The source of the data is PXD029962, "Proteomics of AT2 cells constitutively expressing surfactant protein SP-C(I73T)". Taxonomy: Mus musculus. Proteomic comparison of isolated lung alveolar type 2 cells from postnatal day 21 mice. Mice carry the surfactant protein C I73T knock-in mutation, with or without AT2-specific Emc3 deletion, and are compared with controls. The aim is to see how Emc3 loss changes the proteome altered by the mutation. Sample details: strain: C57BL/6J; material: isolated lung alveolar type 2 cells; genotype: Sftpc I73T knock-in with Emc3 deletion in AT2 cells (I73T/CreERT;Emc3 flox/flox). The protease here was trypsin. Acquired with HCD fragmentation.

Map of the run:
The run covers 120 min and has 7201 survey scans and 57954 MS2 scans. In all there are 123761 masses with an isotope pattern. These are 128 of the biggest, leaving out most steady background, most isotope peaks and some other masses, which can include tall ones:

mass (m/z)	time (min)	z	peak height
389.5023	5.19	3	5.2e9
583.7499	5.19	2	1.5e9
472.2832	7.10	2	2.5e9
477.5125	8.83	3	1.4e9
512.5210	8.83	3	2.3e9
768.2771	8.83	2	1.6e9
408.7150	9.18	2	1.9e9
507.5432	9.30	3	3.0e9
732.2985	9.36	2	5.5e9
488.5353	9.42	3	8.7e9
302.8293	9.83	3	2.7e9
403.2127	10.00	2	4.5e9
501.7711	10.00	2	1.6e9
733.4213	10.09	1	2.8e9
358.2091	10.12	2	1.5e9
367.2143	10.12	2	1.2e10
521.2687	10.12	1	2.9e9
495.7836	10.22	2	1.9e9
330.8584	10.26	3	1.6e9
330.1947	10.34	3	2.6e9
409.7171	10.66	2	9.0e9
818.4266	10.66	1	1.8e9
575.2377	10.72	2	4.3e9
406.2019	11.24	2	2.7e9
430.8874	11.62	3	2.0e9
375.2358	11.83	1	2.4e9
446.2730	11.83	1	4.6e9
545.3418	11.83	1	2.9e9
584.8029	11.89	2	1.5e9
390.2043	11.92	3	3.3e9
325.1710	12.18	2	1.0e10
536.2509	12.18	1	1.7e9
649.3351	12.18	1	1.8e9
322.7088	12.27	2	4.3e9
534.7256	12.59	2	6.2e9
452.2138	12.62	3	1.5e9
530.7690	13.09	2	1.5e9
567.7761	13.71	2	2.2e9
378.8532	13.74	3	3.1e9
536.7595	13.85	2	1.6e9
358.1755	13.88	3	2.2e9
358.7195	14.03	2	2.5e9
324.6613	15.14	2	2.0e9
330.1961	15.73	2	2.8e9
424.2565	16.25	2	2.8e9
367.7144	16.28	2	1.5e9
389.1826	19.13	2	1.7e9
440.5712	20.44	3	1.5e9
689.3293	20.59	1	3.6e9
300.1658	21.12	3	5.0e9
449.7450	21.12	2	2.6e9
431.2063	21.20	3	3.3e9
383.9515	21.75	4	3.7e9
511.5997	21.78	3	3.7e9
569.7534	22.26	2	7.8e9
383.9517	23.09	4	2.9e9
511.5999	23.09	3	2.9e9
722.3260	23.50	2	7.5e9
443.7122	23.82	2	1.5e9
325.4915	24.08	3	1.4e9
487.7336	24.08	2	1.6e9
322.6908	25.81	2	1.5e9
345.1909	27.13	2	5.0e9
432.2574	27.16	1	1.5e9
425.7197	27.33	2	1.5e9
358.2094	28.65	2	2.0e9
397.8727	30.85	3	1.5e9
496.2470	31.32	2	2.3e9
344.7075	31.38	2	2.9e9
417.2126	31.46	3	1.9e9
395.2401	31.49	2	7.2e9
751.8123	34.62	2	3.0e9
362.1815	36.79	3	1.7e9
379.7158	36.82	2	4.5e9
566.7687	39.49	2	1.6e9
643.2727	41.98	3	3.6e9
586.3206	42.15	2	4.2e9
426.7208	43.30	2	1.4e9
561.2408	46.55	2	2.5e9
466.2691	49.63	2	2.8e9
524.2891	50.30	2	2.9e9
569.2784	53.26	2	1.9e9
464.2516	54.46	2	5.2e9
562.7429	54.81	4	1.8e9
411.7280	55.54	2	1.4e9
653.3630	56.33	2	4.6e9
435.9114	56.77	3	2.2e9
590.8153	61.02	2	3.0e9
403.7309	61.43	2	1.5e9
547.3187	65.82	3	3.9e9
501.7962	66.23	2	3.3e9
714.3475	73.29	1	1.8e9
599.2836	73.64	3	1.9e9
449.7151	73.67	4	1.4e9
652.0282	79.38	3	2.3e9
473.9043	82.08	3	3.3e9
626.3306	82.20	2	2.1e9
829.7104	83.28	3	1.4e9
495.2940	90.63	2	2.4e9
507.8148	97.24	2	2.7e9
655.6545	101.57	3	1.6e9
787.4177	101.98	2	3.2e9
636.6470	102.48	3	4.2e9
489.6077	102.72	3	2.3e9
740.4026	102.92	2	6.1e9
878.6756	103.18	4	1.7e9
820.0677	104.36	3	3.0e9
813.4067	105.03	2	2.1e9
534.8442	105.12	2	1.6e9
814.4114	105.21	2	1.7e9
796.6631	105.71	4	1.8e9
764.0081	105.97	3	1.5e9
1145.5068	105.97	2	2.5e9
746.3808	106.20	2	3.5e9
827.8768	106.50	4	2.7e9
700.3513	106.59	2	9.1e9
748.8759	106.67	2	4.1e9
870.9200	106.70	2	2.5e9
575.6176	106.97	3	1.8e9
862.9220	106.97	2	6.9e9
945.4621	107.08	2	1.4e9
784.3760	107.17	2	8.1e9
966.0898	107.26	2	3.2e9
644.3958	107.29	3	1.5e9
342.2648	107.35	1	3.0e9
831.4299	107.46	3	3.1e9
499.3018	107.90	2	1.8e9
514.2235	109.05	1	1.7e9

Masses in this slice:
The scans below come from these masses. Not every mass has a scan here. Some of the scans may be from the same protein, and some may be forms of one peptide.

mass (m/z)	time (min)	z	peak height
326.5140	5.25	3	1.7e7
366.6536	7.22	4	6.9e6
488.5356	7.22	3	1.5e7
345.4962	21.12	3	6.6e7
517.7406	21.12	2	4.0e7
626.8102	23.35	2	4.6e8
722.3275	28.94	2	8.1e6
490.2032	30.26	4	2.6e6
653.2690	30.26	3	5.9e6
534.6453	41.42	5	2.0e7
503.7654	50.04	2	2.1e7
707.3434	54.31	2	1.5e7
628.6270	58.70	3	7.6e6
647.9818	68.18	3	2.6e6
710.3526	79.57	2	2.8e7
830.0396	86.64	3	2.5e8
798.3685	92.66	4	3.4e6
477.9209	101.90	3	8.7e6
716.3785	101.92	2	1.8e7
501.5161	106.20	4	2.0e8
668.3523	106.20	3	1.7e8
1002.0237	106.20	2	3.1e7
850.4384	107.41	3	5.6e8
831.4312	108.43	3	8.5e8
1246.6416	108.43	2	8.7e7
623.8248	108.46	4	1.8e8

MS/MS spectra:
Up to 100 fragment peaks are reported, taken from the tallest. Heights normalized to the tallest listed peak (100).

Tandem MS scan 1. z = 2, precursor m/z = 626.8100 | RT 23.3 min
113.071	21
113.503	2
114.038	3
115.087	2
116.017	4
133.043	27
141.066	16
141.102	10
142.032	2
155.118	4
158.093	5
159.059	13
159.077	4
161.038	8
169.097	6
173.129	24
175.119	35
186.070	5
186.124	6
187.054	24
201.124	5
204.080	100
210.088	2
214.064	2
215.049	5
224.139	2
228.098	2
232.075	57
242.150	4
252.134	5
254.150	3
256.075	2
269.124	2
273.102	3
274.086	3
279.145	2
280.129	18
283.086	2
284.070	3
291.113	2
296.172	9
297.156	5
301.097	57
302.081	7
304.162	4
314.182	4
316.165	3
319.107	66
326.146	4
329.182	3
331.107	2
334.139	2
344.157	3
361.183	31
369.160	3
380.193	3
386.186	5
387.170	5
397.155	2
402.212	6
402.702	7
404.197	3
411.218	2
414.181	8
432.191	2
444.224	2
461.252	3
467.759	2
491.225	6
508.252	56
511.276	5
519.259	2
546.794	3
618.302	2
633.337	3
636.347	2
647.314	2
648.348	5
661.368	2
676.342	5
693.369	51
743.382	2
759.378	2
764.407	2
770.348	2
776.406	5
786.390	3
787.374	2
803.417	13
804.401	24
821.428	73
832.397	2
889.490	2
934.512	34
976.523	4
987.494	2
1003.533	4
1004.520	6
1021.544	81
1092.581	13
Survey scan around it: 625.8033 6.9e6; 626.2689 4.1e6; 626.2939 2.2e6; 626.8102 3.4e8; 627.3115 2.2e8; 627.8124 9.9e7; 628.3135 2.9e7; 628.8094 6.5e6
Likeliest peptide: C(+57.02)ASIQK(+57.02)FGER
Match probability: 0.35
Also possible: C(+57.02)ASLQK(+57.02)FGER (confidence 0.35)
These differ only by I and L, which have the same mass.
Protein: Albumin (ALB, P02769, Bos taurus), a common contaminant, if the peptide is right
Explained peaks, assuming the first: 133.043 (a1) | 141.066 (int AS-H2O) | 158.093 (y1-NH3) | 159.077 (int AS) | 173.129 (int SI-CO) | 175.119 (y1) | 201.124 (int SI) | 204.080 (a2) | 214.064 (b2-H2O) | 232.075 (b2) | 242.150 (int IQ) | 291.113 (a3) | 301.097 (b3-H2O) | 304.162 (y2) | 314.182 (int QK(+57.02)) | 319.107 (b3) | 329.182 (int SIQ) | 334.139 (int FGE) | 344.157 (y3-NH3) | 361.183 (y3) | 402.212 (y6-H2O++) | 402.702 (y6-NH3++) | 404.197 (a4) | 411.218 (y6++) | 414.181 (b4-H2O) | 432.191 (b4) | 461.252 (int QK(+57.02)F) | 467.759 (y7++) | 491.225 (y4-NH3) | 508.252 (y4) | 511.276 (y8++) | 519.259 (int K(+57.02)FGE) | 546.794 (y9++) | 618.302 (p-NH3++) | 676.342 (y5-NH3) | 693.369 (y5) | 803.417 (y6-H2O) | 804.401 (y6-NH3) | 821.428 (y6) | 934.512 (y7) | 1003.533 (y8-H2O) | 1004.520 (y8-NH3) | 1021.544 (y8) | 1092.581 (y9)

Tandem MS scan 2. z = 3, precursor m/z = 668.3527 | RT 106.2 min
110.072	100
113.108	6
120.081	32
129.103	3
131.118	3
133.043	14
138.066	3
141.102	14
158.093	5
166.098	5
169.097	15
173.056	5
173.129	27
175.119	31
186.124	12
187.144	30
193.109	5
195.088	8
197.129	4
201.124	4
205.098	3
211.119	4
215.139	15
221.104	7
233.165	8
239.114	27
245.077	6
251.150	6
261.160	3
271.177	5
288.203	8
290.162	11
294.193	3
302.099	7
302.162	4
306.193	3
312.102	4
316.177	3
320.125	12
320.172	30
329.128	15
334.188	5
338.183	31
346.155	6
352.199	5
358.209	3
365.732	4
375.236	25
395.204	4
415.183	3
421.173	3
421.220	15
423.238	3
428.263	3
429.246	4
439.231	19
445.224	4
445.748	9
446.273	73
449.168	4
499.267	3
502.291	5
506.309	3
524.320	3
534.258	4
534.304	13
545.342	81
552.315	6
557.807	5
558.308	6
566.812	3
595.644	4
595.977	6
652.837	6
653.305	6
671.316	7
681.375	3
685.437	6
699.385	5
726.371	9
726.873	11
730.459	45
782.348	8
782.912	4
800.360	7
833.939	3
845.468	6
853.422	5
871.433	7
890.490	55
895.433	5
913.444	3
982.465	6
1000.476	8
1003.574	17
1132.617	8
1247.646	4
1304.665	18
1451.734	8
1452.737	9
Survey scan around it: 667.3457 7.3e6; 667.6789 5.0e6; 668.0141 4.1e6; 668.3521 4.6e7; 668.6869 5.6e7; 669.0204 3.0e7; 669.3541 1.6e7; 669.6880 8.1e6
Likeliest peptide: SLHTLFGDELC(+57.02)K(+57.02)VASLR
Match probability: 0.90
Protein: Albumin (ALB, P02769, Bos taurus), a common contaminant
Explained peaks: 110.072 (imm H) | 120.081 (imm F) | 133.043 (imm C(cam)) | 158.093 (y1-NH3) | 173.056 (int GD) | 173.129 (a2) | 175.119 (y1) | 187.144 (int TL-CO) | 197.129 (int TL-H2O) | 201.124 (b2) | 205.098 (int FG) | 211.119 (int HT-CO) | 215.139 (int TL) | 221.104 (int HT-H2O) | 233.165 (int LF-CO) | 239.114 (int HT) | 245.077 (int DE) | 251.150 (int LH) | 261.160 (int LF) | 271.177 (y2-NH3) | 288.203 (y2) | 302.099 (int GDE) | 320.125 (int FGD) | 320.172 (b3-H2O) | 334.188 (int LHT-H2O) | 338.183 (b3) | 346.155 (int C(+57.02)K(+57.02)) | 352.199 (int LHT) | 358.209 (y3-NH3) | 365.732 (y6++) | 375.236 (y3) | 415.183 (int GDEL) | 421.220 (b4-H2O) | 428.263 (y4-H2O) | 429.246 (y4-NH3) | 439.231 (b4) | 445.224 (int C(+57.02)K(+57.02)V) | 445.748 (y7++) | 446.273 (y4) | 449.168 (int FGDE) | 499.267 (int HTLF) | 502.291 (y8++) | 524.320 (a5) | 534.304 (b5-H2O) | 545.342 (y5) | 552.315 (b5) | 557.807 (y9-H2O++) | 558.308 (int LC(+57.02)K(+57.02)V) | 566.812 (y9++) | 652.837 (y11++) | 681.375 (b6-H2O) | 699.385 (b6) | 726.371 (y12++) | 726.873 (y12++ isotope) | 730.459 (y6) | 782.912 (y13++) | 853.422 (b8-H2O) | 871.433 (b8) | 890.490 (y7) | 982.465 (b9-H2O) | 1000.476 (b9) | 1003.574 (y8) | 1132.617 (y9) | 1247.646 (y10) | 1304.665 (y11) | 1451.734 (y12) | 1452.737 (y12 isotope)

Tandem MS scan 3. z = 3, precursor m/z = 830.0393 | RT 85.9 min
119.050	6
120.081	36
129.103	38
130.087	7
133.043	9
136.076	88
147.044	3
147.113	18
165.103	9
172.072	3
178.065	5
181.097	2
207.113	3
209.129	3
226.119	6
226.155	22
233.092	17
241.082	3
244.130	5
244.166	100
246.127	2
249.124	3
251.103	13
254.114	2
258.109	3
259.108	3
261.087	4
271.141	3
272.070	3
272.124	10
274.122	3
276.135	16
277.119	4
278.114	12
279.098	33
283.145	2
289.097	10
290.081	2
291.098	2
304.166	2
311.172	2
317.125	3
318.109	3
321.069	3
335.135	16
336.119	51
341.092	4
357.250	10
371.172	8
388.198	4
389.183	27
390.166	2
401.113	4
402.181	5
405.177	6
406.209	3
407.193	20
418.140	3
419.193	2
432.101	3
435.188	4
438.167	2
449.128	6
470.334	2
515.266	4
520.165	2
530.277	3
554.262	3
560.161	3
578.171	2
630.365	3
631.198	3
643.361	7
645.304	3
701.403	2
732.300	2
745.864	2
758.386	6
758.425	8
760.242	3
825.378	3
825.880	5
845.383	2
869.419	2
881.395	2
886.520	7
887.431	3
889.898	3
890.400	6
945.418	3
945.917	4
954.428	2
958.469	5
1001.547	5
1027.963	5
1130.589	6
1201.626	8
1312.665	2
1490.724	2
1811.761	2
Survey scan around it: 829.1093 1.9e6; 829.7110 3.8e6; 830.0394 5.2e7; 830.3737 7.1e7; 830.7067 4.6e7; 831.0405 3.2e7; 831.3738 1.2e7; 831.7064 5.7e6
Likeliest peptide: YNGVFQEC(+57.02)C(+57.02)Q(+0.98)AEDKGAC(+57.02)LLPK
Match probability: 0.45
Also possible: YNGVFQ(+0.98)EC(+57.02)C(+57.02)QAEDKGAC(+57.02)LLPK (confidence 0.40); YN(+0.98)GVFQEC(+57.02)C(+57.02)QAEDKGAC(+57.02)LLPK (confidence 0.15)
The doubt is over which residue is modified.
Protein: Albumin (ALB, P02769, Bos taurus), a common contaminant
Explained peaks, assuming the first: 120.081 (imm F) | 129.103 (y1-H2O) | 130.087 (y1-NH3) | 133.043 (imm C(cam)) | 136.076 (imm Y) | 147.113 (y1) | 172.072 (int NG) | 226.155 (y2-H2O) | 244.130 (int DK) | 244.166 (y2) | 246.127 (int C(+57.02)L-CO) | 258.109 (int QE) | 261.087 (b2-NH3) | 271.141 (int NGV) | 272.070 (int EC(+57.02)-H2O) | 274.122 (int C(+57.02)L) | 276.135 (int FQ) | 278.114 (b2) | 289.097 (int GAC(+57.02)) | 290.081 (int EC(+57.02)) | 304.166 (int GVF) | 317.125 (b3-H2O) | 318.109 (b3-NH3) | 321.069 (int C(+57.02)C(+57.02)) | 335.135 (b3) | 357.250 (y3) | 402.181 (int GAC(+57.02)L) | 405.177 (int FQE) | 418.140 (int QEC(+57.02)) | 470.334 (y4) | 578.171 (int QEC(+57.02)C(+57.02)) | 630.365 (y5) | 701.403 (y6) | 758.425 (y7) | 886.520 (y8) | 945.418 (y16-H2O++) | 945.917 (y16-H2O++ isotope) | 954.428 (y16++) | 1001.547 (y9) | 1027.963 (y17++) | 1130.589 (y10) | 1201.626 (y11) | 1312.665 (y12-H2O)

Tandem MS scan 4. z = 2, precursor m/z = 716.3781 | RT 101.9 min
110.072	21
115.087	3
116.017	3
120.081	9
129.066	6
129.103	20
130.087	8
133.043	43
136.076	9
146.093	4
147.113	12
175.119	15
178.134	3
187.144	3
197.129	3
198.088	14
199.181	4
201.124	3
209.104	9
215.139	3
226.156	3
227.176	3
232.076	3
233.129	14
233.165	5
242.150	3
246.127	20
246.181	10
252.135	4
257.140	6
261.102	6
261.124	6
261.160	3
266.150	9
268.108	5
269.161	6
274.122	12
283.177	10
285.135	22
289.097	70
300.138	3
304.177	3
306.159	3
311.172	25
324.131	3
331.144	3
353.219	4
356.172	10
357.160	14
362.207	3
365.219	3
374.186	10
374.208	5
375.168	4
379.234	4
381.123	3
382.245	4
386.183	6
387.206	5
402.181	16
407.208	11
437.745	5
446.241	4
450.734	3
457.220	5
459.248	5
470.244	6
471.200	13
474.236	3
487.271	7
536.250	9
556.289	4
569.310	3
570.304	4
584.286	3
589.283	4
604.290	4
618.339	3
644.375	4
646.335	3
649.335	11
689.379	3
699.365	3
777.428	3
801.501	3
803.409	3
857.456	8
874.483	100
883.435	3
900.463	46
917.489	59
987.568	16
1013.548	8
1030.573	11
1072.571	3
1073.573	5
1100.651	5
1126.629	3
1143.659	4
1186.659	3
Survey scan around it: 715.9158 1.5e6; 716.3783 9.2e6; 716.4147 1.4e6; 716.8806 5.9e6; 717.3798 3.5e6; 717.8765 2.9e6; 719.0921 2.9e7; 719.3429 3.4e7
Likeliest peptide: GAC(+57.02)LLPK(+43.01)IETMR
Match probability: 0.85
Protein: Albumin (ALB, P02769, Bos taurus), a common contaminant
Explained peaks: 129.066 (b2) | 133.043 (imm C(cam)) | 175.119 (y1) | 261.102 (a3) | 289.097 (b3) | 306.159 (y2) | 374.186 (a4) | 382.245 (int LPK(+43.01)) | 387.206 (int C(+57.02)LL) | 402.181 (b4) | 407.208 (y3) | 450.734 (y7-NH3++) | 459.248 (y7++) | 536.250 (y4) | 649.335 (y5) | 803.409 (y6-NH3) | 900.463 (y7-NH3) | 917.489 (y7) | 1013.548 (y8-NH3) | 1030.573 (y8) | 1126.629 (y9-NH3) | 1143.659 (y9)

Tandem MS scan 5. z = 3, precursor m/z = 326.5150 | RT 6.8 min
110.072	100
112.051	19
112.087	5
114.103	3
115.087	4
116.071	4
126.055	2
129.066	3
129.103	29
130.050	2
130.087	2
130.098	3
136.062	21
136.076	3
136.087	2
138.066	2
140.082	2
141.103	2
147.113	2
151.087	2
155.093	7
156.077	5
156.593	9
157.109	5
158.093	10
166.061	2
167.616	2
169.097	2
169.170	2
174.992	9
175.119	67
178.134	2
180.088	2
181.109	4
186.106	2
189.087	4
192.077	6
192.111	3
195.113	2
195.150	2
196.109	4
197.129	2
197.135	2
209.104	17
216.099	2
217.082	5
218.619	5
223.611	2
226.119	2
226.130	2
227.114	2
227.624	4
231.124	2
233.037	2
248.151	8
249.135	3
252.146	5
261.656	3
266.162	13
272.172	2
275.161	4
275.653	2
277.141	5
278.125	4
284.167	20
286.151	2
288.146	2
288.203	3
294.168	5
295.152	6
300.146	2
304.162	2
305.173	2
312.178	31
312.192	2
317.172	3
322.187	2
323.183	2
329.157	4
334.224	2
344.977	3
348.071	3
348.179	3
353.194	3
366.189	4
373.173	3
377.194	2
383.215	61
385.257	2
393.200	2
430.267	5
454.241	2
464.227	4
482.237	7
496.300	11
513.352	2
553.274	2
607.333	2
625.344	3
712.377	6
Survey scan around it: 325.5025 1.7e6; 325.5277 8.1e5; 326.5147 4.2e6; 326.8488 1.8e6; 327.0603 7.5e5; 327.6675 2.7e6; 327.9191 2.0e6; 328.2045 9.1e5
Likeliest peptide: HKSEIAHR
Match probability: 0.98
Protein: Albumin (ALB, P02769, Bos taurus), a common contaminant
Explained peaks: 110.072 (imm H) | 112.087 (imm R-NH3) | 156.593 (y2++) | 157.109 (y1-H2O) | 158.093 (y1-NH3) | 175.119 (y1) | 181.109 (int AH-CO) | 189.087 (int SE-CO) | 192.111 (y3++) | 209.104 (int AH) | 217.082 (int SE) | 248.151 (b2-H2O) | 249.135 (b2-NH3) | 266.162 (b2) | 294.168 (y2-H2O) | 295.152 (y2-NH3) | 312.178 (y2) | 322.187 (int IAH) | 348.179 (y6-NH3++) | 353.194 (b3) | 366.189 (y3-NH3) | 383.215 (y3) | 454.241 (a4) | 464.227 (b4-H2O) | 482.237 (b4) | 496.300 (y4) | 607.333 (y5-H2O) | 625.344 (y5) | 712.377 (y6)

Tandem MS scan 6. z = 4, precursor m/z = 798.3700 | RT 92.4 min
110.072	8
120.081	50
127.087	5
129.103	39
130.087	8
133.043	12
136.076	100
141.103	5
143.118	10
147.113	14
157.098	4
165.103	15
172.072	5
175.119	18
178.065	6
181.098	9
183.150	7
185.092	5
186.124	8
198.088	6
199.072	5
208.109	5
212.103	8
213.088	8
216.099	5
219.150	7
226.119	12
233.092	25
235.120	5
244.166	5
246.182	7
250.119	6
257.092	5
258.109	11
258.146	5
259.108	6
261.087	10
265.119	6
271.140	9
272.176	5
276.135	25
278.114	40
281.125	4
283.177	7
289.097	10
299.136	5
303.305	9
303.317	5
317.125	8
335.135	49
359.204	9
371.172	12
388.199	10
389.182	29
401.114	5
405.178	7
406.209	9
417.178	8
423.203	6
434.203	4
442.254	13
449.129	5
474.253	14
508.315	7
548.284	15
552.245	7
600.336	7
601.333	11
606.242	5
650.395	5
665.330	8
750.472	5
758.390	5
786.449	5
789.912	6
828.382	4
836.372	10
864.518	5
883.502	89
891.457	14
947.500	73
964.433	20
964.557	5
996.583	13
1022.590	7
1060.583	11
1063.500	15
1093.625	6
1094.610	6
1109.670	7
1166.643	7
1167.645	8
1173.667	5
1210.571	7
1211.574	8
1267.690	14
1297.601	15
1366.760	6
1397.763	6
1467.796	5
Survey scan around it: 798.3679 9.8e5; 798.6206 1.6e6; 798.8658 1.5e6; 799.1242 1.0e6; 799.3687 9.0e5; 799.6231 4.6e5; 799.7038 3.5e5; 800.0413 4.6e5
Likeliest peptide: YNGVFQEC(+57.02)C(+57.02)QAEDKGAC(+57.02)LLPK(+57.02)IETM(+15.99)R
Match probability: 0.40
Protein: Albumin (ALB, P02769, Bos taurus), a common contaminant, if the peptide is right
Explained peaks: 120.081 (imm F) | 133.043 (imm C(cam)) | 136.076 (imm Y) | 175.119 (y1) | 212.103 (y3++) | 250.119 (a2) | 261.087 (b2-NH3) | 271.140 (int NGV) | 278.114 (b2) | 289.097 (int GAC(+57.02)) | 317.125 (b3-H2O) | 335.135 (b3) | 359.204 (y3-CH4SO) | 405.178 (int FQE) | 406.209 (a4) | 417.178 (b4-NH3) | 423.203 (y3) | 434.203 (b4) | 442.254 (y7-CH4SO++) | 449.129 (int C(+57.02)C(+57.02)Q) | 474.253 (y7++) | 552.245 (y4) | 601.333 (y5-CH4SO) | 665.330 (y5) | 786.449 (y6-CH4SO) | 883.502 (y7-CH4SO) | 947.500 (y7) | 996.583 (y8-CH4SO) | 1060.583 (y8) | 1109.670 (y9-CH4SO) | 1173.667 (y9) | 1397.763 (y12-CH4SO)

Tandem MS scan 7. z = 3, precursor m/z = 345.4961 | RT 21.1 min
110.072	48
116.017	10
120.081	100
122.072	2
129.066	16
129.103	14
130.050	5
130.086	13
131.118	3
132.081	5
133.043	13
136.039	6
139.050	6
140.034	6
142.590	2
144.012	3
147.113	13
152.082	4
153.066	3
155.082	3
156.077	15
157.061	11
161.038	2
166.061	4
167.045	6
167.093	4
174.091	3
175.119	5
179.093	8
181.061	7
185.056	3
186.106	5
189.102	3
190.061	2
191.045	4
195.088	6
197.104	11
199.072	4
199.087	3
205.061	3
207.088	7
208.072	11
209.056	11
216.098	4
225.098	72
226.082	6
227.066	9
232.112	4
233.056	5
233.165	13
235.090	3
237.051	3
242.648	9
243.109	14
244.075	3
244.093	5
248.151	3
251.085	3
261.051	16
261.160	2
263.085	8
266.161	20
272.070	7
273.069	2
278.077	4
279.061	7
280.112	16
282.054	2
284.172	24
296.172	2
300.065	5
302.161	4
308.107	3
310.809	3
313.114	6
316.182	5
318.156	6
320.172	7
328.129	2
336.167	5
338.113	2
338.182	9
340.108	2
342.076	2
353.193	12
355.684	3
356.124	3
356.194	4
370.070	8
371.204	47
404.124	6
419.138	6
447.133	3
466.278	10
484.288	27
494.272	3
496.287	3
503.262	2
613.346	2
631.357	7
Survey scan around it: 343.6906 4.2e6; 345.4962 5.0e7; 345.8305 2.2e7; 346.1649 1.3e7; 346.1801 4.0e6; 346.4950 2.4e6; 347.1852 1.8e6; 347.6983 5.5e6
Likeliest peptide: NEC(+57.02)FLSHK
Match probability: 0.99
Protein: Albumin (ALB, P02769, Bos taurus), a common contaminant
Explained peaks: 110.072 (imm H) | 120.081 (imm F) | 129.103 (y1-H2O) | 130.086 (y1-NH3) | 133.043 (imm C(cam)) | 142.590 (y2++) | 147.113 (y1) | 186.106 (y3++) | 216.098 (a2) | 226.082 (b2-H2O) | 227.066 (b2-NH3) | 242.648 (y4++) | 244.093 (b2) | 266.161 (y2-H2O) | 284.172 (y2) | 316.182 (y5++) | 320.172 (int LSH-H2O) | 338.182 (int LSH) | 353.193 (y3-H2O) | 371.204 (y3) | 404.124 (b3) | 466.278 (y4-H2O) | 484.288 (y4) | 613.346 (y5-H2O) | 631.357 (y5)

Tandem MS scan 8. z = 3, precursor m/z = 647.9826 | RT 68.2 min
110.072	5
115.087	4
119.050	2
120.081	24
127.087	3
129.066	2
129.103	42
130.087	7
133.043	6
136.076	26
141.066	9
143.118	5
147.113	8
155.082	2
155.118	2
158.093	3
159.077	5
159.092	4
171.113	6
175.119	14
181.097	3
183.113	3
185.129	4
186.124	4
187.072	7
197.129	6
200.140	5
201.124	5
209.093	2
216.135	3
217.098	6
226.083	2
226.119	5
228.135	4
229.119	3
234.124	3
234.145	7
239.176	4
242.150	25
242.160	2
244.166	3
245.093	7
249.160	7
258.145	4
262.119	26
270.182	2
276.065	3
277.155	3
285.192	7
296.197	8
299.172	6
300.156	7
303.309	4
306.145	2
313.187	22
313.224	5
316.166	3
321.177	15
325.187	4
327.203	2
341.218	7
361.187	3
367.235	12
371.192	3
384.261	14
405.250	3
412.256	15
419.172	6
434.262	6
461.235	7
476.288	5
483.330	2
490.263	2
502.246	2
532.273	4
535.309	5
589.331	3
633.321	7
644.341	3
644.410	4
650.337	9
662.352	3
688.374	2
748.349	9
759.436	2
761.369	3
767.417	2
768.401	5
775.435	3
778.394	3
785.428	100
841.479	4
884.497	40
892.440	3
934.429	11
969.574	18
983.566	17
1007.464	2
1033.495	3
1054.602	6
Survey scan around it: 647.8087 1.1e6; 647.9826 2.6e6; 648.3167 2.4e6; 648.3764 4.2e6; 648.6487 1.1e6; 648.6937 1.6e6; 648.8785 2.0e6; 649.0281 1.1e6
Likeliest peptide: ADLAKYIC(+57.02)DNQDTISSK
Match probability: 0.99
Protein: Albumin (ALB, P02769, Bos taurus), a common contaminant
Explained peaks: 129.103 (y1-H2O) | 130.087 (y1-NH3) | 133.043 (imm C(cam)) | 136.076 (imm Y) | 147.113 (y1) | 159.077 (a2) | 187.072 (b2) | 216.135 (y2-H2O) | 234.145 (y2) | 300.156 (b3) | 321.177 (y3) | 371.192 (b4) | 434.262 (y4) | 535.309 (y5) | 644.341 (b6-H2O) | 650.337 (y6) | 662.352 (b6) | 761.369 (y7-NH3) | 775.435 (b7) | 778.394 (y7) | 892.440 (y8) | 1007.464 (y9)
Looks chimeric with: AGLAVVPTNNALR, charge 2, m/z 648.38; its peaks: 129.066 (b2) | 175.119 (y1) | 242.150 (b3) | 313.187 (b4) | 412.256 (b5) | 688.374 (y6) | 785.428 (y7) | 884.497 (y8) | 983.566 (y9) | 1054.602 (y10)

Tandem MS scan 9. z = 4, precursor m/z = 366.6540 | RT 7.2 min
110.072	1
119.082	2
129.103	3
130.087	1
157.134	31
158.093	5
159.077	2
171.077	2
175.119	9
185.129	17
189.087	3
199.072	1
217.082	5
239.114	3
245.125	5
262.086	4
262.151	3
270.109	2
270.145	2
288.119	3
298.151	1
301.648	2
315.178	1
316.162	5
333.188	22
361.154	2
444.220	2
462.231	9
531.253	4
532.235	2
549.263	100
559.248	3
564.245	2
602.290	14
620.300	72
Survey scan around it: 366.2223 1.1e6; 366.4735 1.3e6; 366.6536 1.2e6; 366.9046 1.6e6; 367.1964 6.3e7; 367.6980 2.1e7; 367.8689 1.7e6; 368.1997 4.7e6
Likeliest peptide: TC(+57.02)VADESHAGC(+57.02)EK
Match probability: 0.90
Protein: Albumin (ALB, P02769, Bos taurus), a common contaminant
Explained peaks: 110.072 (imm H) | 129.103 (y1-H2O) | 130.087 (y1-NH3) | 262.086 (b2) | 361.154 (b3) | 564.245 (y5)

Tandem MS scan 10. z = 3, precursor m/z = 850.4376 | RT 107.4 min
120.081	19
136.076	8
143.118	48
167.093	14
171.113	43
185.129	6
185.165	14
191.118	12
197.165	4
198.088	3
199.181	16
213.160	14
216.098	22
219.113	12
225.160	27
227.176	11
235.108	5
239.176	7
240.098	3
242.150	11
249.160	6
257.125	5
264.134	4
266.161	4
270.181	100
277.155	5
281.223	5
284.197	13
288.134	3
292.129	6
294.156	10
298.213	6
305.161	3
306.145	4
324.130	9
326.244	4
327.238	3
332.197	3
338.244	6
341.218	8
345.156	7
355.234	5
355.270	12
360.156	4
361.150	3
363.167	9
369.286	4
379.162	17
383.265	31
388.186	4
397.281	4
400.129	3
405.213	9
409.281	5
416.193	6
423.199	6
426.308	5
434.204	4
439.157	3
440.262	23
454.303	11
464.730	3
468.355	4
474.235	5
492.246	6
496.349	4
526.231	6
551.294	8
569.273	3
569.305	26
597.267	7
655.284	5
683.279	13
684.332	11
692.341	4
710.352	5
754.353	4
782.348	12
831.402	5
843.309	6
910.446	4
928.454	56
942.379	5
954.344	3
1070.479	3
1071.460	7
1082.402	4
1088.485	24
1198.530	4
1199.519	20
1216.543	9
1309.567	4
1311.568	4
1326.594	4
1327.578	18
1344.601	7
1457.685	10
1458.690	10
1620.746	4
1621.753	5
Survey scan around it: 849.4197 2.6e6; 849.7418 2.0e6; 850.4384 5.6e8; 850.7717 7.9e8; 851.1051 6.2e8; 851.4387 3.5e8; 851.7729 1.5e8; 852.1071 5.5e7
Likeliest peptide: GLVLIAFSQYLQQC(+57.02)PFDEH(+57.02)VK
Match probability: 0.65
Also possible: GLVLIAFSQYLQQC(+57.02)PFDEHVK(+57.02) (confidence 0.05)
The doubt is over which residue is modified.
Protein: Albumin (ALB, P02769, Bos taurus), a common contaminant, if the peptide is right
Explained peaks, assuming the first: 120.081 (imm F) | 136.076 (imm Y) | 143.118 (a2) | 171.113 (b2) | 185.129 (int IA) | 185.165 (int LV-CO) | 191.118 (int AF-CO) | 198.088 (int SQ-H2O) | 199.181 (int LI-CO) | 213.160 (int LV) | 216.098 (int SQ) | 219.113 (int AF) | 227.176 (int LI) | 235.108 (int FS) | 242.150 (int LQ) | 249.160 (int YL-CO) | 257.125 (int QQ) | 264.134 (int QY-CO) | 266.161 (int H(+57.02)V-CO) | 270.181 (b3) | 277.155 (int YL) | 288.134 (int AFS-H2O) | 292.129 (int QY) | 294.156 (int H(+57.02)V) | 298.213 (int LIA) | 306.145 (int AFS) | 324.130 (int EH(+57.02)) | 326.244 (int LVL) | 332.197 (int IAF) | 345.156 (int FSQ-H2O) | 355.270 (a4) | 360.156 (int PFD) | 361.150 (int SQY-H2O) | 363.167 (int FSQ) | 379.162 (int SQY) | 383.265 (b4) | 397.281 (int VLIA) | 405.213 (int QYL) | 423.199 (int EH(+57.02)V) | 434.204 (int AFSQ) | 439.157 (int DEH(+57.02)) | 440.262 (y3) | 464.730 (y7++) | 468.355 (a5) | 492.246 (int SQYL) | 496.349 (b5) | 526.231 (int FSQY) | 551.294 (y4-H2O) | 569.305 (y4) | 683.279 (int PFDEH(+57.02)) | 684.332 (y5) | 782.348 (int PFDEH(+57.02)V) | 831.402 (y6) | 910.446 (y7-H2O) | 928.454 (y7) | 1070.479 (y8-H2O) | 1071.460 (y8-NH3) | 1088.485 (y8) | 1198.530 (y9-H2O) | 1199.519 (y9-NH3) | 1216.543 (y9) | 1326.594 (y10-H2O) | 1327.578 (y10-NH3) | 1344.601 (y10) | 1457.685 (y11) | 1458.690 (y11 isotope) | 1620.746 (y12) | 1621.753 (y12 isotope)

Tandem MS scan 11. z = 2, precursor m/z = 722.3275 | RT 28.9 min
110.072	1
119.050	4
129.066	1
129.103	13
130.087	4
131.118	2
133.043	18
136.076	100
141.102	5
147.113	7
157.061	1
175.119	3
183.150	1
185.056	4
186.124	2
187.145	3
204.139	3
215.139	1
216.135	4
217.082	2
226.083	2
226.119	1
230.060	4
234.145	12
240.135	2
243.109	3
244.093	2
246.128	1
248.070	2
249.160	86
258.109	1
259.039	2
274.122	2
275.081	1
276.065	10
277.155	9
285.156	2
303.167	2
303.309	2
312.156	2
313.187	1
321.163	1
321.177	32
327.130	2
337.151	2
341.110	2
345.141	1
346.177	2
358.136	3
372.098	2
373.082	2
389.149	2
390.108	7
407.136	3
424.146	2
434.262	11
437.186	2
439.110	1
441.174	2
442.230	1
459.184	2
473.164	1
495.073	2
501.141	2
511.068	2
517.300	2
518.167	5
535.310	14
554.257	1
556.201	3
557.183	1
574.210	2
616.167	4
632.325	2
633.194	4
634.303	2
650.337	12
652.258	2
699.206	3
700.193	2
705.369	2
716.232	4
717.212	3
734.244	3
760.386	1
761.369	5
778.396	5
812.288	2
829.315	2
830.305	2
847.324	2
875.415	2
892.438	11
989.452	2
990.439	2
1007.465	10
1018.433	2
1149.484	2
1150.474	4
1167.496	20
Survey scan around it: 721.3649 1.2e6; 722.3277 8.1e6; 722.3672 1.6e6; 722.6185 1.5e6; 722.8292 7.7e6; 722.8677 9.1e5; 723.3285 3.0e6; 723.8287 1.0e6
Relative to scan 8, the neutral mass is about 498.29 Da lighter. The peaks in common include that scan's y2, y3, y4, y5, y6, y7, y8 and y9. Moved by the same mass: that scan's b7 to 277.155 (b2 here).
Likeliest peptide: YIC(+57.02)DNQDTISSK
Match probability: 0.99
Protein: Albumin (ALB, P02769, Bos taurus), a common contaminant
Explained peaks: 129.103 (y1-H2O) | 130.087 (y1-NH3) | 133.043 (imm C(cam)) | 136.076 (imm Y) | 147.113 (y1) | 187.145 (int TI-CO) | 215.139 (int TI) | 216.135 (y2-H2O) | 217.082 (int DT) | 234.145 (y2) | 243.109 (int NQ) | 244.093 (int QD) | 246.128 (int IC(+57.02)-CO) | 248.070 (int C(+57.02)D-CO) | 249.160 (a2) | 274.122 (int IC(+57.02)) | 276.065 (int C(+57.02)D) | 277.155 (b2) | 303.167 (y3-H2O) | 321.177 (y3) | 327.130 (int QDT-H2O) | 345.141 (int QDT) | 358.136 (int DNQ) | 389.149 (int IC(+57.02)D) | 390.108 (int C(+57.02)DN) | 434.262 (y4) | 437.186 (b3) | 459.184 (int NQDT) | 473.164 (int DNQD) | 517.300 (y5-H2O) | 518.167 (int C(+57.02)DNQ) | 535.310 (y5) | 632.325 (y6-H2O) | 650.337 (y6) | 760.386 (y7-H2O) | 761.369 (y7-NH3) | 778.396 (y7) | 875.415 (y8-NH3) | 892.438 (y8) | 989.452 (y9-H2O) | 990.439 (y9-NH3) | 1007.465 (y9) | 1149.484 (y10-H2O) | 1150.474 (y10-NH3) | 1167.496 (y10)

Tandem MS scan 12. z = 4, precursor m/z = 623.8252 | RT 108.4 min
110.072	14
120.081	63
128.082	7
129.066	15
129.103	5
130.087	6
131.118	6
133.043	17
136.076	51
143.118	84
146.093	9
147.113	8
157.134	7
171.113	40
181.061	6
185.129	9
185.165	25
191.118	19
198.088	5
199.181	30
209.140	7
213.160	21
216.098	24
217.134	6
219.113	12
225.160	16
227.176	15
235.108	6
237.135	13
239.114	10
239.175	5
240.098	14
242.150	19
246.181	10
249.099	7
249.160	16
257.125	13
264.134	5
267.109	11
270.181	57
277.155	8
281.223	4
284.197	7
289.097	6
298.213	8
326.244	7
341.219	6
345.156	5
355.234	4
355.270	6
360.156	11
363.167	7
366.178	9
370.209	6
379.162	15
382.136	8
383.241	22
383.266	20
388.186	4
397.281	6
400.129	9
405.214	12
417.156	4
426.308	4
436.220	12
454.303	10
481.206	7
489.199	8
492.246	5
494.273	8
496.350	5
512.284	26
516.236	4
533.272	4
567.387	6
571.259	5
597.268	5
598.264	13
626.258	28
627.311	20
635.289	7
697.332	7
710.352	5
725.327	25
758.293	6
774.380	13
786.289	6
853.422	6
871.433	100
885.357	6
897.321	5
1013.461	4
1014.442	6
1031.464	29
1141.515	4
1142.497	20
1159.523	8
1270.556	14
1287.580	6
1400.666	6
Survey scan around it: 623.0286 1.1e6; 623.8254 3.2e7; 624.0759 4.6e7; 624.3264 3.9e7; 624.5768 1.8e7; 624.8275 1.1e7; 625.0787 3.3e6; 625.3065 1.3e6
Likeliest peptide: GLVLIAFSQYLQQC(+57.02)PFDEHVK
Match probability: 0.99
Protein: Albumin (ALB, P02769, Bos taurus), a common contaminant
Explained peaks: 110.072 (imm H) | 120.081 (imm F) | 129.103 (y1-H2O) | 130.087 (y1-NH3) | 133.043 (imm C(cam)) | 136.076 (imm Y) | 143.118 (a2) | 147.113 (y1) | 157.134 (int IA-CO) | 171.113 (b2) | 185.129 (int IA) | 185.165 (int LV-CO) | 191.118 (int AF-CO) | 198.088 (int SQ-H2O) | 199.181 (int LI-CO) | 209.140 (int HV-CO) | 213.160 (int LV) | 216.098 (int SQ) | 219.113 (int AF) | 227.176 (int LI) | 235.108 (int FS) | 237.135 (int HV) | 239.114 (int EH-CO) | 242.150 (int LQ) | 246.181 (y2) | 249.099 (int EH-H2O) | 249.160 (int YL-CO) | 257.125 (int QQ) | 267.109 (int EH) | 270.181 (b3) | 277.155 (int YL) | 289.097 (int QC(+57.02)) | 298.213 (int LIA) | 326.244 (int LVL) | 345.156 (int FSQ-H2O) | 355.270 (a4) | 360.156 (int PFD) | 363.167 (int FSQ) | 366.178 (int EHV) | 370.209 (int LQQ) | 379.162 (int SQY) | 382.136 (int DEH) | 383.241 (y3) | 383.266 (b4) | 397.281 (int VLIA) | 405.214 (int QYL) | 417.156 (int QQC(+57.02)) | 436.220 (y7++) | 481.206 (int DEHV) | 489.199 (int PFDE) | 492.246 (int SQYL) | 494.273 (y4-H2O) | 496.350 (b5) | 512.284 (y4) | 516.236 (y8++) | 533.272 (int QYLQ) | 567.387 (b6) | 571.259 (y9-H2O++) | 626.258 (int PFDEH) | 627.311 (y5) | 635.289 (y10-H2O++) | 725.327 (int PFDEHV) | 774.380 (y6) | 853.422 (y7-H2O) | 871.433 (y7) | 1013.461 (y8-H2O) | 1014.442 (y8-NH3) | 1031.464 (y8) | 1141.515 (y9-H2O) | 1142.497 (y9-NH3) | 1159.523 (y9) | 1270.556 (y10-NH3) | 1287.580 (y10) | 1400.666 (y11)

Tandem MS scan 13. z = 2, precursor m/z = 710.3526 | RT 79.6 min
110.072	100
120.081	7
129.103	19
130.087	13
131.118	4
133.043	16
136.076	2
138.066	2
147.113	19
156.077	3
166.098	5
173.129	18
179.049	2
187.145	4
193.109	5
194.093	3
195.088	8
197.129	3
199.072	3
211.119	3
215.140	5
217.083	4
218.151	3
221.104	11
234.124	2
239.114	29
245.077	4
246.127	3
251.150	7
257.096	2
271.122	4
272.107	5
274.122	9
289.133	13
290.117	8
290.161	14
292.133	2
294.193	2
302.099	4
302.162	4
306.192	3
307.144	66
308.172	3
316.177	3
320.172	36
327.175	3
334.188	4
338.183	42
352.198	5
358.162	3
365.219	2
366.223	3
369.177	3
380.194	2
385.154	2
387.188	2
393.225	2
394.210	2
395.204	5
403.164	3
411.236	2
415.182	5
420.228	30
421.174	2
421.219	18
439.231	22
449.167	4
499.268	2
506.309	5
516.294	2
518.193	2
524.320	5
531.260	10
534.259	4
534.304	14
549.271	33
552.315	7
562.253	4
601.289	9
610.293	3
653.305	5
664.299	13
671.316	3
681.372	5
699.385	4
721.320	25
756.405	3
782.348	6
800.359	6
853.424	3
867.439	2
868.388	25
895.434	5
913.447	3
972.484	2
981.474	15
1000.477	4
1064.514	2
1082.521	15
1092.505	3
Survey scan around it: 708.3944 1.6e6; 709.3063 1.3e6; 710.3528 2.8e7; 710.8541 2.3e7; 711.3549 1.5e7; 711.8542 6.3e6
Relative to scan 2, this peptide measures about 583.35 Da lighter. Recurring here: that scan's b3, b4, b5, b6 and b9. Shifted by that mass: scan 2's y6 to 147.113 (y1 here), y7 to 307.144 (y2 here), y8 to 420.228 (y3 here), y9 to 549.271 (y4 here), y10 to 664.299 (y5 here).
Likeliest peptide: SLHTLFGDELC(+57.02)K
Match probability: 0.99
Protein: Albumin (ALB, P02769, Bos taurus), a common contaminant
Explained peaks: 110.072 (imm H) | 120.081 (imm F) | 129.103 (y1-H2O) | 130.087 (y1-NH3) | 133.043 (imm C(cam)) | 147.113 (y1) | 173.129 (a2) | 187.145 (int TL-CO) | 197.129 (int TL-H2O) | 211.119 (int HT-CO) | 215.140 (int TL) | 217.083 (int DE-CO) | 221.104 (int HT-H2O) | 239.114 (int HT) | 245.077 (int DE) | 246.127 (int LC(+57.02)-CO) | 251.150 (int LH) | 274.122 (int LC(+57.02)) | 289.133 (y2-H2O) | 290.117 (y2-NH3) | 302.099 (int GDE) | 307.144 (y2) | 320.172 (b3-H2O) | 334.188 (int LHT-H2O) | 338.183 (b3) | 352.198 (int LHT) | 358.162 (int DEL) | 385.154 (int ELC(+57.02)-H2O) | 403.164 (int ELC(+57.02)) | 411.236 (a4) | 415.182 (int GDEL) | 420.228 (y3) | 421.219 (b4-H2O) | 439.231 (b4) | 449.167 (int FGDE) | 499.268 (int HTLF) | 518.193 (int DELC(+57.02)) | 524.320 (a5) | 531.260 (y4-H2O) | 534.304 (b5-H2O) | 549.271 (y4) | 552.315 (b5) | 601.289 (y10-H2O++) | 610.293 (y10++) | 664.299 (y5) | 681.372 (b6-H2O) | 699.385 (b6) | 721.320 (y6) | 756.405 (b7) | 853.424 (b8-H2O) | 868.388 (y7) | 972.484 (a9) | 981.474 (y8) | 1000.477 (b9) | 1064.514 (y9-H2O) | 1082.521 (y9)

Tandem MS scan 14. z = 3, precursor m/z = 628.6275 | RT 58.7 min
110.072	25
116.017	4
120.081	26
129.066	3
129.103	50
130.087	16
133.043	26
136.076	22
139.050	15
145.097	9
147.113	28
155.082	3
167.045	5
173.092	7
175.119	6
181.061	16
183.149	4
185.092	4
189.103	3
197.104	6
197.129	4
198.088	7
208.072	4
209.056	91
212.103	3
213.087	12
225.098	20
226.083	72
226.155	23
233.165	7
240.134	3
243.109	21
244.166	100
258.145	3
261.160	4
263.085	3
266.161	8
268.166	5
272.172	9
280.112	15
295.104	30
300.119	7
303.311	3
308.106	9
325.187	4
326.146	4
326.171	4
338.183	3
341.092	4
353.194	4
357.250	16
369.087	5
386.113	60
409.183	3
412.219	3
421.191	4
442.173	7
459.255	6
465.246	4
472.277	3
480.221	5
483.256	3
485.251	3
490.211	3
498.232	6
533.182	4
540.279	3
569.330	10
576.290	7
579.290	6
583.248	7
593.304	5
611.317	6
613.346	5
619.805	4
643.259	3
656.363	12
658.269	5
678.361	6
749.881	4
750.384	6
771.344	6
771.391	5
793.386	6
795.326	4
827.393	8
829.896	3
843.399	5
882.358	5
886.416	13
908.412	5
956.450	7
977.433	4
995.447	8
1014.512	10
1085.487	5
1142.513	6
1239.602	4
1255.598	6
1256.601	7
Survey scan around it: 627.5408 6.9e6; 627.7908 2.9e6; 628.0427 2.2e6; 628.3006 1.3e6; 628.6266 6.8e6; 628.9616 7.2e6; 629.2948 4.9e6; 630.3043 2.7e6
Likeliest peptide: NE(-18.01)C(+57.02)FLSHKDDSPDLPK
Match probability: 0.90
Protein: Albumin (ALB, P02769, Bos taurus), a common contaminant
Explained peaks: 110.072 (imm H) | 120.081 (imm F) | 129.103 (y1-H2O) | 130.087 (y1-NH3) | 133.043 (imm C(cam)) | 147.113 (y1) | 185.092 (int SP) | 197.104 (int SH-CO) | 198.088 (a2) | 208.072 (b2-H2O) | 209.056 (b2-NH3) | 213.087 (int PD) | 225.098 (int SH) | 226.083 (b2) | 226.155 (y2-H2O) | 233.165 (int FL-CO) | 244.166 (y2) | 261.160 (int FL) | 266.161 (int HK) | 280.112 (int C(+57.02)F-CO) | 300.119 (int DSP) | 308.106 (int C(+57.02)F) | 326.171 (int PDL) | 338.183 (int LSH) | 353.194 (int SHK) | 357.250 (y3) | 369.087 (b3-NH3) | 386.113 (b3) | 421.191 (int C(+57.02)FL) | 472.277 (y4) | 485.251 (int FLSH) | 533.182 (b4) | 569.330 (y5) | 576.290 (y10++) | 619.805 (y11++) | 656.363 (y6) | 658.269 (b11++) | 749.881 (y13++) | 750.384 (y13++ isotope) | 771.391 (y7) | 829.896 (y14++) | 886.416 (y8) | 1014.512 (y9)

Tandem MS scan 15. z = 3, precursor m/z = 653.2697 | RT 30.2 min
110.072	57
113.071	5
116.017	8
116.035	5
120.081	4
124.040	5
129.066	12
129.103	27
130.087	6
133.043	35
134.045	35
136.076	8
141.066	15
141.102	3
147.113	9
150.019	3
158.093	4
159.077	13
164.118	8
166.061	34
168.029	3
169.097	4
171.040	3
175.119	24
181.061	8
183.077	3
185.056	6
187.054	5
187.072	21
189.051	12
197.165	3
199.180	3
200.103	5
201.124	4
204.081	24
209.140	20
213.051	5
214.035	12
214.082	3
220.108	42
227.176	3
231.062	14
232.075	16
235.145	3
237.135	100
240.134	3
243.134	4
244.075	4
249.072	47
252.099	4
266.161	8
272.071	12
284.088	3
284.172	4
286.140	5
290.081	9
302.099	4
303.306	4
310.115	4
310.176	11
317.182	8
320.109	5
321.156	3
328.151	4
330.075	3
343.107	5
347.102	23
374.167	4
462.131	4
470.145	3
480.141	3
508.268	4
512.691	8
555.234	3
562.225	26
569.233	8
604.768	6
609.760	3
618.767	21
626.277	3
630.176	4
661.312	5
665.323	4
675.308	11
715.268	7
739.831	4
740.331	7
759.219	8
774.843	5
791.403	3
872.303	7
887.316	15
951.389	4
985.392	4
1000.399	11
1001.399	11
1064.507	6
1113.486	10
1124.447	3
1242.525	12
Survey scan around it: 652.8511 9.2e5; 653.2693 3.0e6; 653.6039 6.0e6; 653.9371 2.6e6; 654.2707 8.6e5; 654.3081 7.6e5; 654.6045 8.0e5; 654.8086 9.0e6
Likeliest peptide: VHKEC(+57.02)C(+57.02)HGDLLEC(+57.02)ADD
Match probability: 0.99
Protein: Albumin (ALB, P02769, Bos taurus), a common contaminant
Explained peaks: 110.072 (imm H) | 116.035 (y1-H2O) | 133.043 (imm C(cam)) | 134.045 (y1) | 209.140 (a2) | 231.062 (y2-H2O) | 237.135 (b2) | 249.072 (y2) | 286.140 (int GDL) | 302.099 (y3-H2O) | 310.115 (int HGD) | 320.109 (y3) | 347.102 (int C(+57.02)AD) | 462.131 (y4-H2O) | 470.145 (int C(+57.02)HGD) | 480.141 (y4) | 555.234 (int HKEC(+57.02)) | 562.225 (b9++) | 609.760 (b10-H2O++) | 618.767 (b10++) | 675.308 (b11++) | 739.831 (b12++) | 951.389 (b7)

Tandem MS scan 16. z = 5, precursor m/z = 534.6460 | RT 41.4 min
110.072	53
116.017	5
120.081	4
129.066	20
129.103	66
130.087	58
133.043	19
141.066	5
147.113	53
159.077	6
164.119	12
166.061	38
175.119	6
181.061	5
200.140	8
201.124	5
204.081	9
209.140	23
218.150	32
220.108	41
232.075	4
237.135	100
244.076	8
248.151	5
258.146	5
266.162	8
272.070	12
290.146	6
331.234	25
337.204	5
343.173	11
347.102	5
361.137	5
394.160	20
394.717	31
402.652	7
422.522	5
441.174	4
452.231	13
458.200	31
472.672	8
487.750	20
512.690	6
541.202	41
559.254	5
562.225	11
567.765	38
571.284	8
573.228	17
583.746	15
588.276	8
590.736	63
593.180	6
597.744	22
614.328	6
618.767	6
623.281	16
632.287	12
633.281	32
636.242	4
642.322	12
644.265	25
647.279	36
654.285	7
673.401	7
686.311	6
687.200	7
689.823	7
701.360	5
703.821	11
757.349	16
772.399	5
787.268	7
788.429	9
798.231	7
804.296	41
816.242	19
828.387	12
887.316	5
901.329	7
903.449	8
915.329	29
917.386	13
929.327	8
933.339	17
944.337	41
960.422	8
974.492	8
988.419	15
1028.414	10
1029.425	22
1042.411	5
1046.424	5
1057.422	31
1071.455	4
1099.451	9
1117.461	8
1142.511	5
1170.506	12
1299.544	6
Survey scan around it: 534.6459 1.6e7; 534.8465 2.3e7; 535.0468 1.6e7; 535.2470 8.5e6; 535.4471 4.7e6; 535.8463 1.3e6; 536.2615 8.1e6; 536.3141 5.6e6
Likeliest peptide: VHK(+57.02)EC(+57.02)C(+57.02)HGDLLEC(+57.02)ADDRADLAK
Match probability: 0.35
Also possible: VHKEC(+57.02)C(+57.02)H(+57.02)GDLLEC(+57.02)ADDRADLAK (confidence 0.30); VHKE(+57.02)C(+57.02)C(+57.02)HGDLLEC(+57.02)ADDRADLAK (confidence 0.05)
The doubt is over which residue is modified.
Protein: Albumin (ALB, P02769, Bos taurus), a common contaminant, if the peptide is right
Explained peaks, assuming the first: 110.072 (imm H) | 129.103 (y1-H2O) | 130.087 (y1-NH3) | 133.043 (imm C(cam)) | 147.113 (y1) | 200.140 (y2-H2O) | 201.124 (y2-NH3) | 209.140 (a2) | 218.150 (y2) | 237.135 (b2) | 331.234 (y3) | 337.204 (y6++) | 343.173 (int DRA) | 347.102 (int C(+57.02)AD) | 394.160 (b9+++) | 394.717 (y7++) | 452.231 (y8++) | 458.200 (int ADDR) | 487.750 (y9++) | 559.254 (y10-NH3++) | 567.765 (y10++) | 590.736 (b9++) | 623.281 (y11-H2O++) | 632.287 (y11++) | 647.279 (b10++) | 673.401 (y6) | 703.821 (b11++) | 788.429 (y7) | 903.449 (y8) | 974.492 (y9)

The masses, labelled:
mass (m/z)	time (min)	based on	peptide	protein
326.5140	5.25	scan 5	HKSEIAHR	ALB of Bos taurus, a contaminant
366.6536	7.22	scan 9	TC(+57.02)VADESHAGC(+57.02)EK	ALB of Bos taurus, a contaminant
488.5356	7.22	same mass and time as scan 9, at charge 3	TC(+57.02)VADESHAGC(+57.02)EK	ALB of Bos taurus, a contaminant
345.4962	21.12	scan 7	NEC(+57.02)FLSHK	ALB of Bos taurus, a contaminant
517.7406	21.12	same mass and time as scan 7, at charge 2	NEC(+57.02)FLSHK	ALB of Bos taurus, a contaminant
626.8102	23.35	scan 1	C(+57.02)ASIQK(+57.02)FGER (only a guess)	ALB of Bos taurus, a contaminant, if the peptide is right
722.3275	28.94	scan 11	YIC(+57.02)DNQDTISSK	ALB of Bos taurus, a contaminant
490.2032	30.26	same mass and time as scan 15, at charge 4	VHKEC(+57.02)C(+57.02)HGDLLEC(+57.02)ADD	ALB of Bos taurus, a contaminant
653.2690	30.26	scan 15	VHKEC(+57.02)C(+57.02)HGDLLEC(+57.02)ADD	ALB of Bos taurus, a contaminant
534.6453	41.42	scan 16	VHK(+57.02)EC(+57.02)C(+57.02)HGDLLEC(+57.02)ADDRADLAK (only a guess)	ALB of Bos taurus, a contaminant, if the peptide is right
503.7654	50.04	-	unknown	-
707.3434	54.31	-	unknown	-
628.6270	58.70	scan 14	NE(-18.01)C(+57.02)FLSHKDDSPDLPK	ALB of Bos taurus, a contaminant
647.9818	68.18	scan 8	ADLAKYIC(+57.02)DNQDTISSK	ALB of Bos taurus, a contaminant
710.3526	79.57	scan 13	SLHTLFGDELC(+57.02)K	ALB of Bos taurus, a contaminant
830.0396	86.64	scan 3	YNGVFQEC(+57.02)C(+57.02)Q(+0.98)AEDKGAC(+57.02)LLPK (site uncertain)	ALB of Bos taurus, a contaminant
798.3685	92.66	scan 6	YNGVFQEC(+57.02)C(+57.02)QAEDKGAC(+57.02)LLPK(+57.02)IETM(+15.99)R (only a guess)	ALB of Bos taurus, a contaminant, if the peptide is right
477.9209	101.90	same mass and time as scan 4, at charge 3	GAC(+57.02)LLPK(+43.01)IETMR	ALB of Bos taurus, a contaminant
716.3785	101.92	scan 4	GAC(+57.02)LLPK(+43.01)IETMR	ALB of Bos taurus, a contaminant
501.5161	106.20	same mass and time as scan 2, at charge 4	SLHTLFGDELC(+57.02)K(+57.02)VASLR	ALB of Bos taurus, a contaminant
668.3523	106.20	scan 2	SLHTLFGDELC(+57.02)K(+57.02)VASLR	ALB of Bos taurus, a contaminant
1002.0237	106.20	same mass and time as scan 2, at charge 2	SLHTLFGDELC(+57.02)K(+57.02)VASLR	ALB of Bos taurus, a contaminant
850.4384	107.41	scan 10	GLVLIAFSQYLQQC(+57.02)PFDEH(+57.02)VK (uncertain)	ALB of Bos taurus, a contaminant, if the peptide is right
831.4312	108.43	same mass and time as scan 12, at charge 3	GLVLIAFSQYLQQC(+57.02)PFDEHVK	ALB of Bos taurus, a contaminant
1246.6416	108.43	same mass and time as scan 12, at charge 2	GLVLIAFSQYLQQC(+57.02)PFDEHVK	ALB of Bos taurus, a contaminant
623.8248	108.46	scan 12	GLVLIAFSQYLQQC(+57.02)PFDEHVK	ALB of Bos taurus, a contaminant

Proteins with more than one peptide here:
- Scans 2, 3, 4, 5, 7, 8, 9, 11, 12, 13, 14 and 15: 12 peptides of Albumin (ALB, P02769, Bos taurus), a common contaminant. These scans cover residues 27-34, 45-65, 76-105, 123-138, 184-209, 264-279 and 281-297 of its 607 residues. Scans 1, 6, 10 and 16 may belong here too.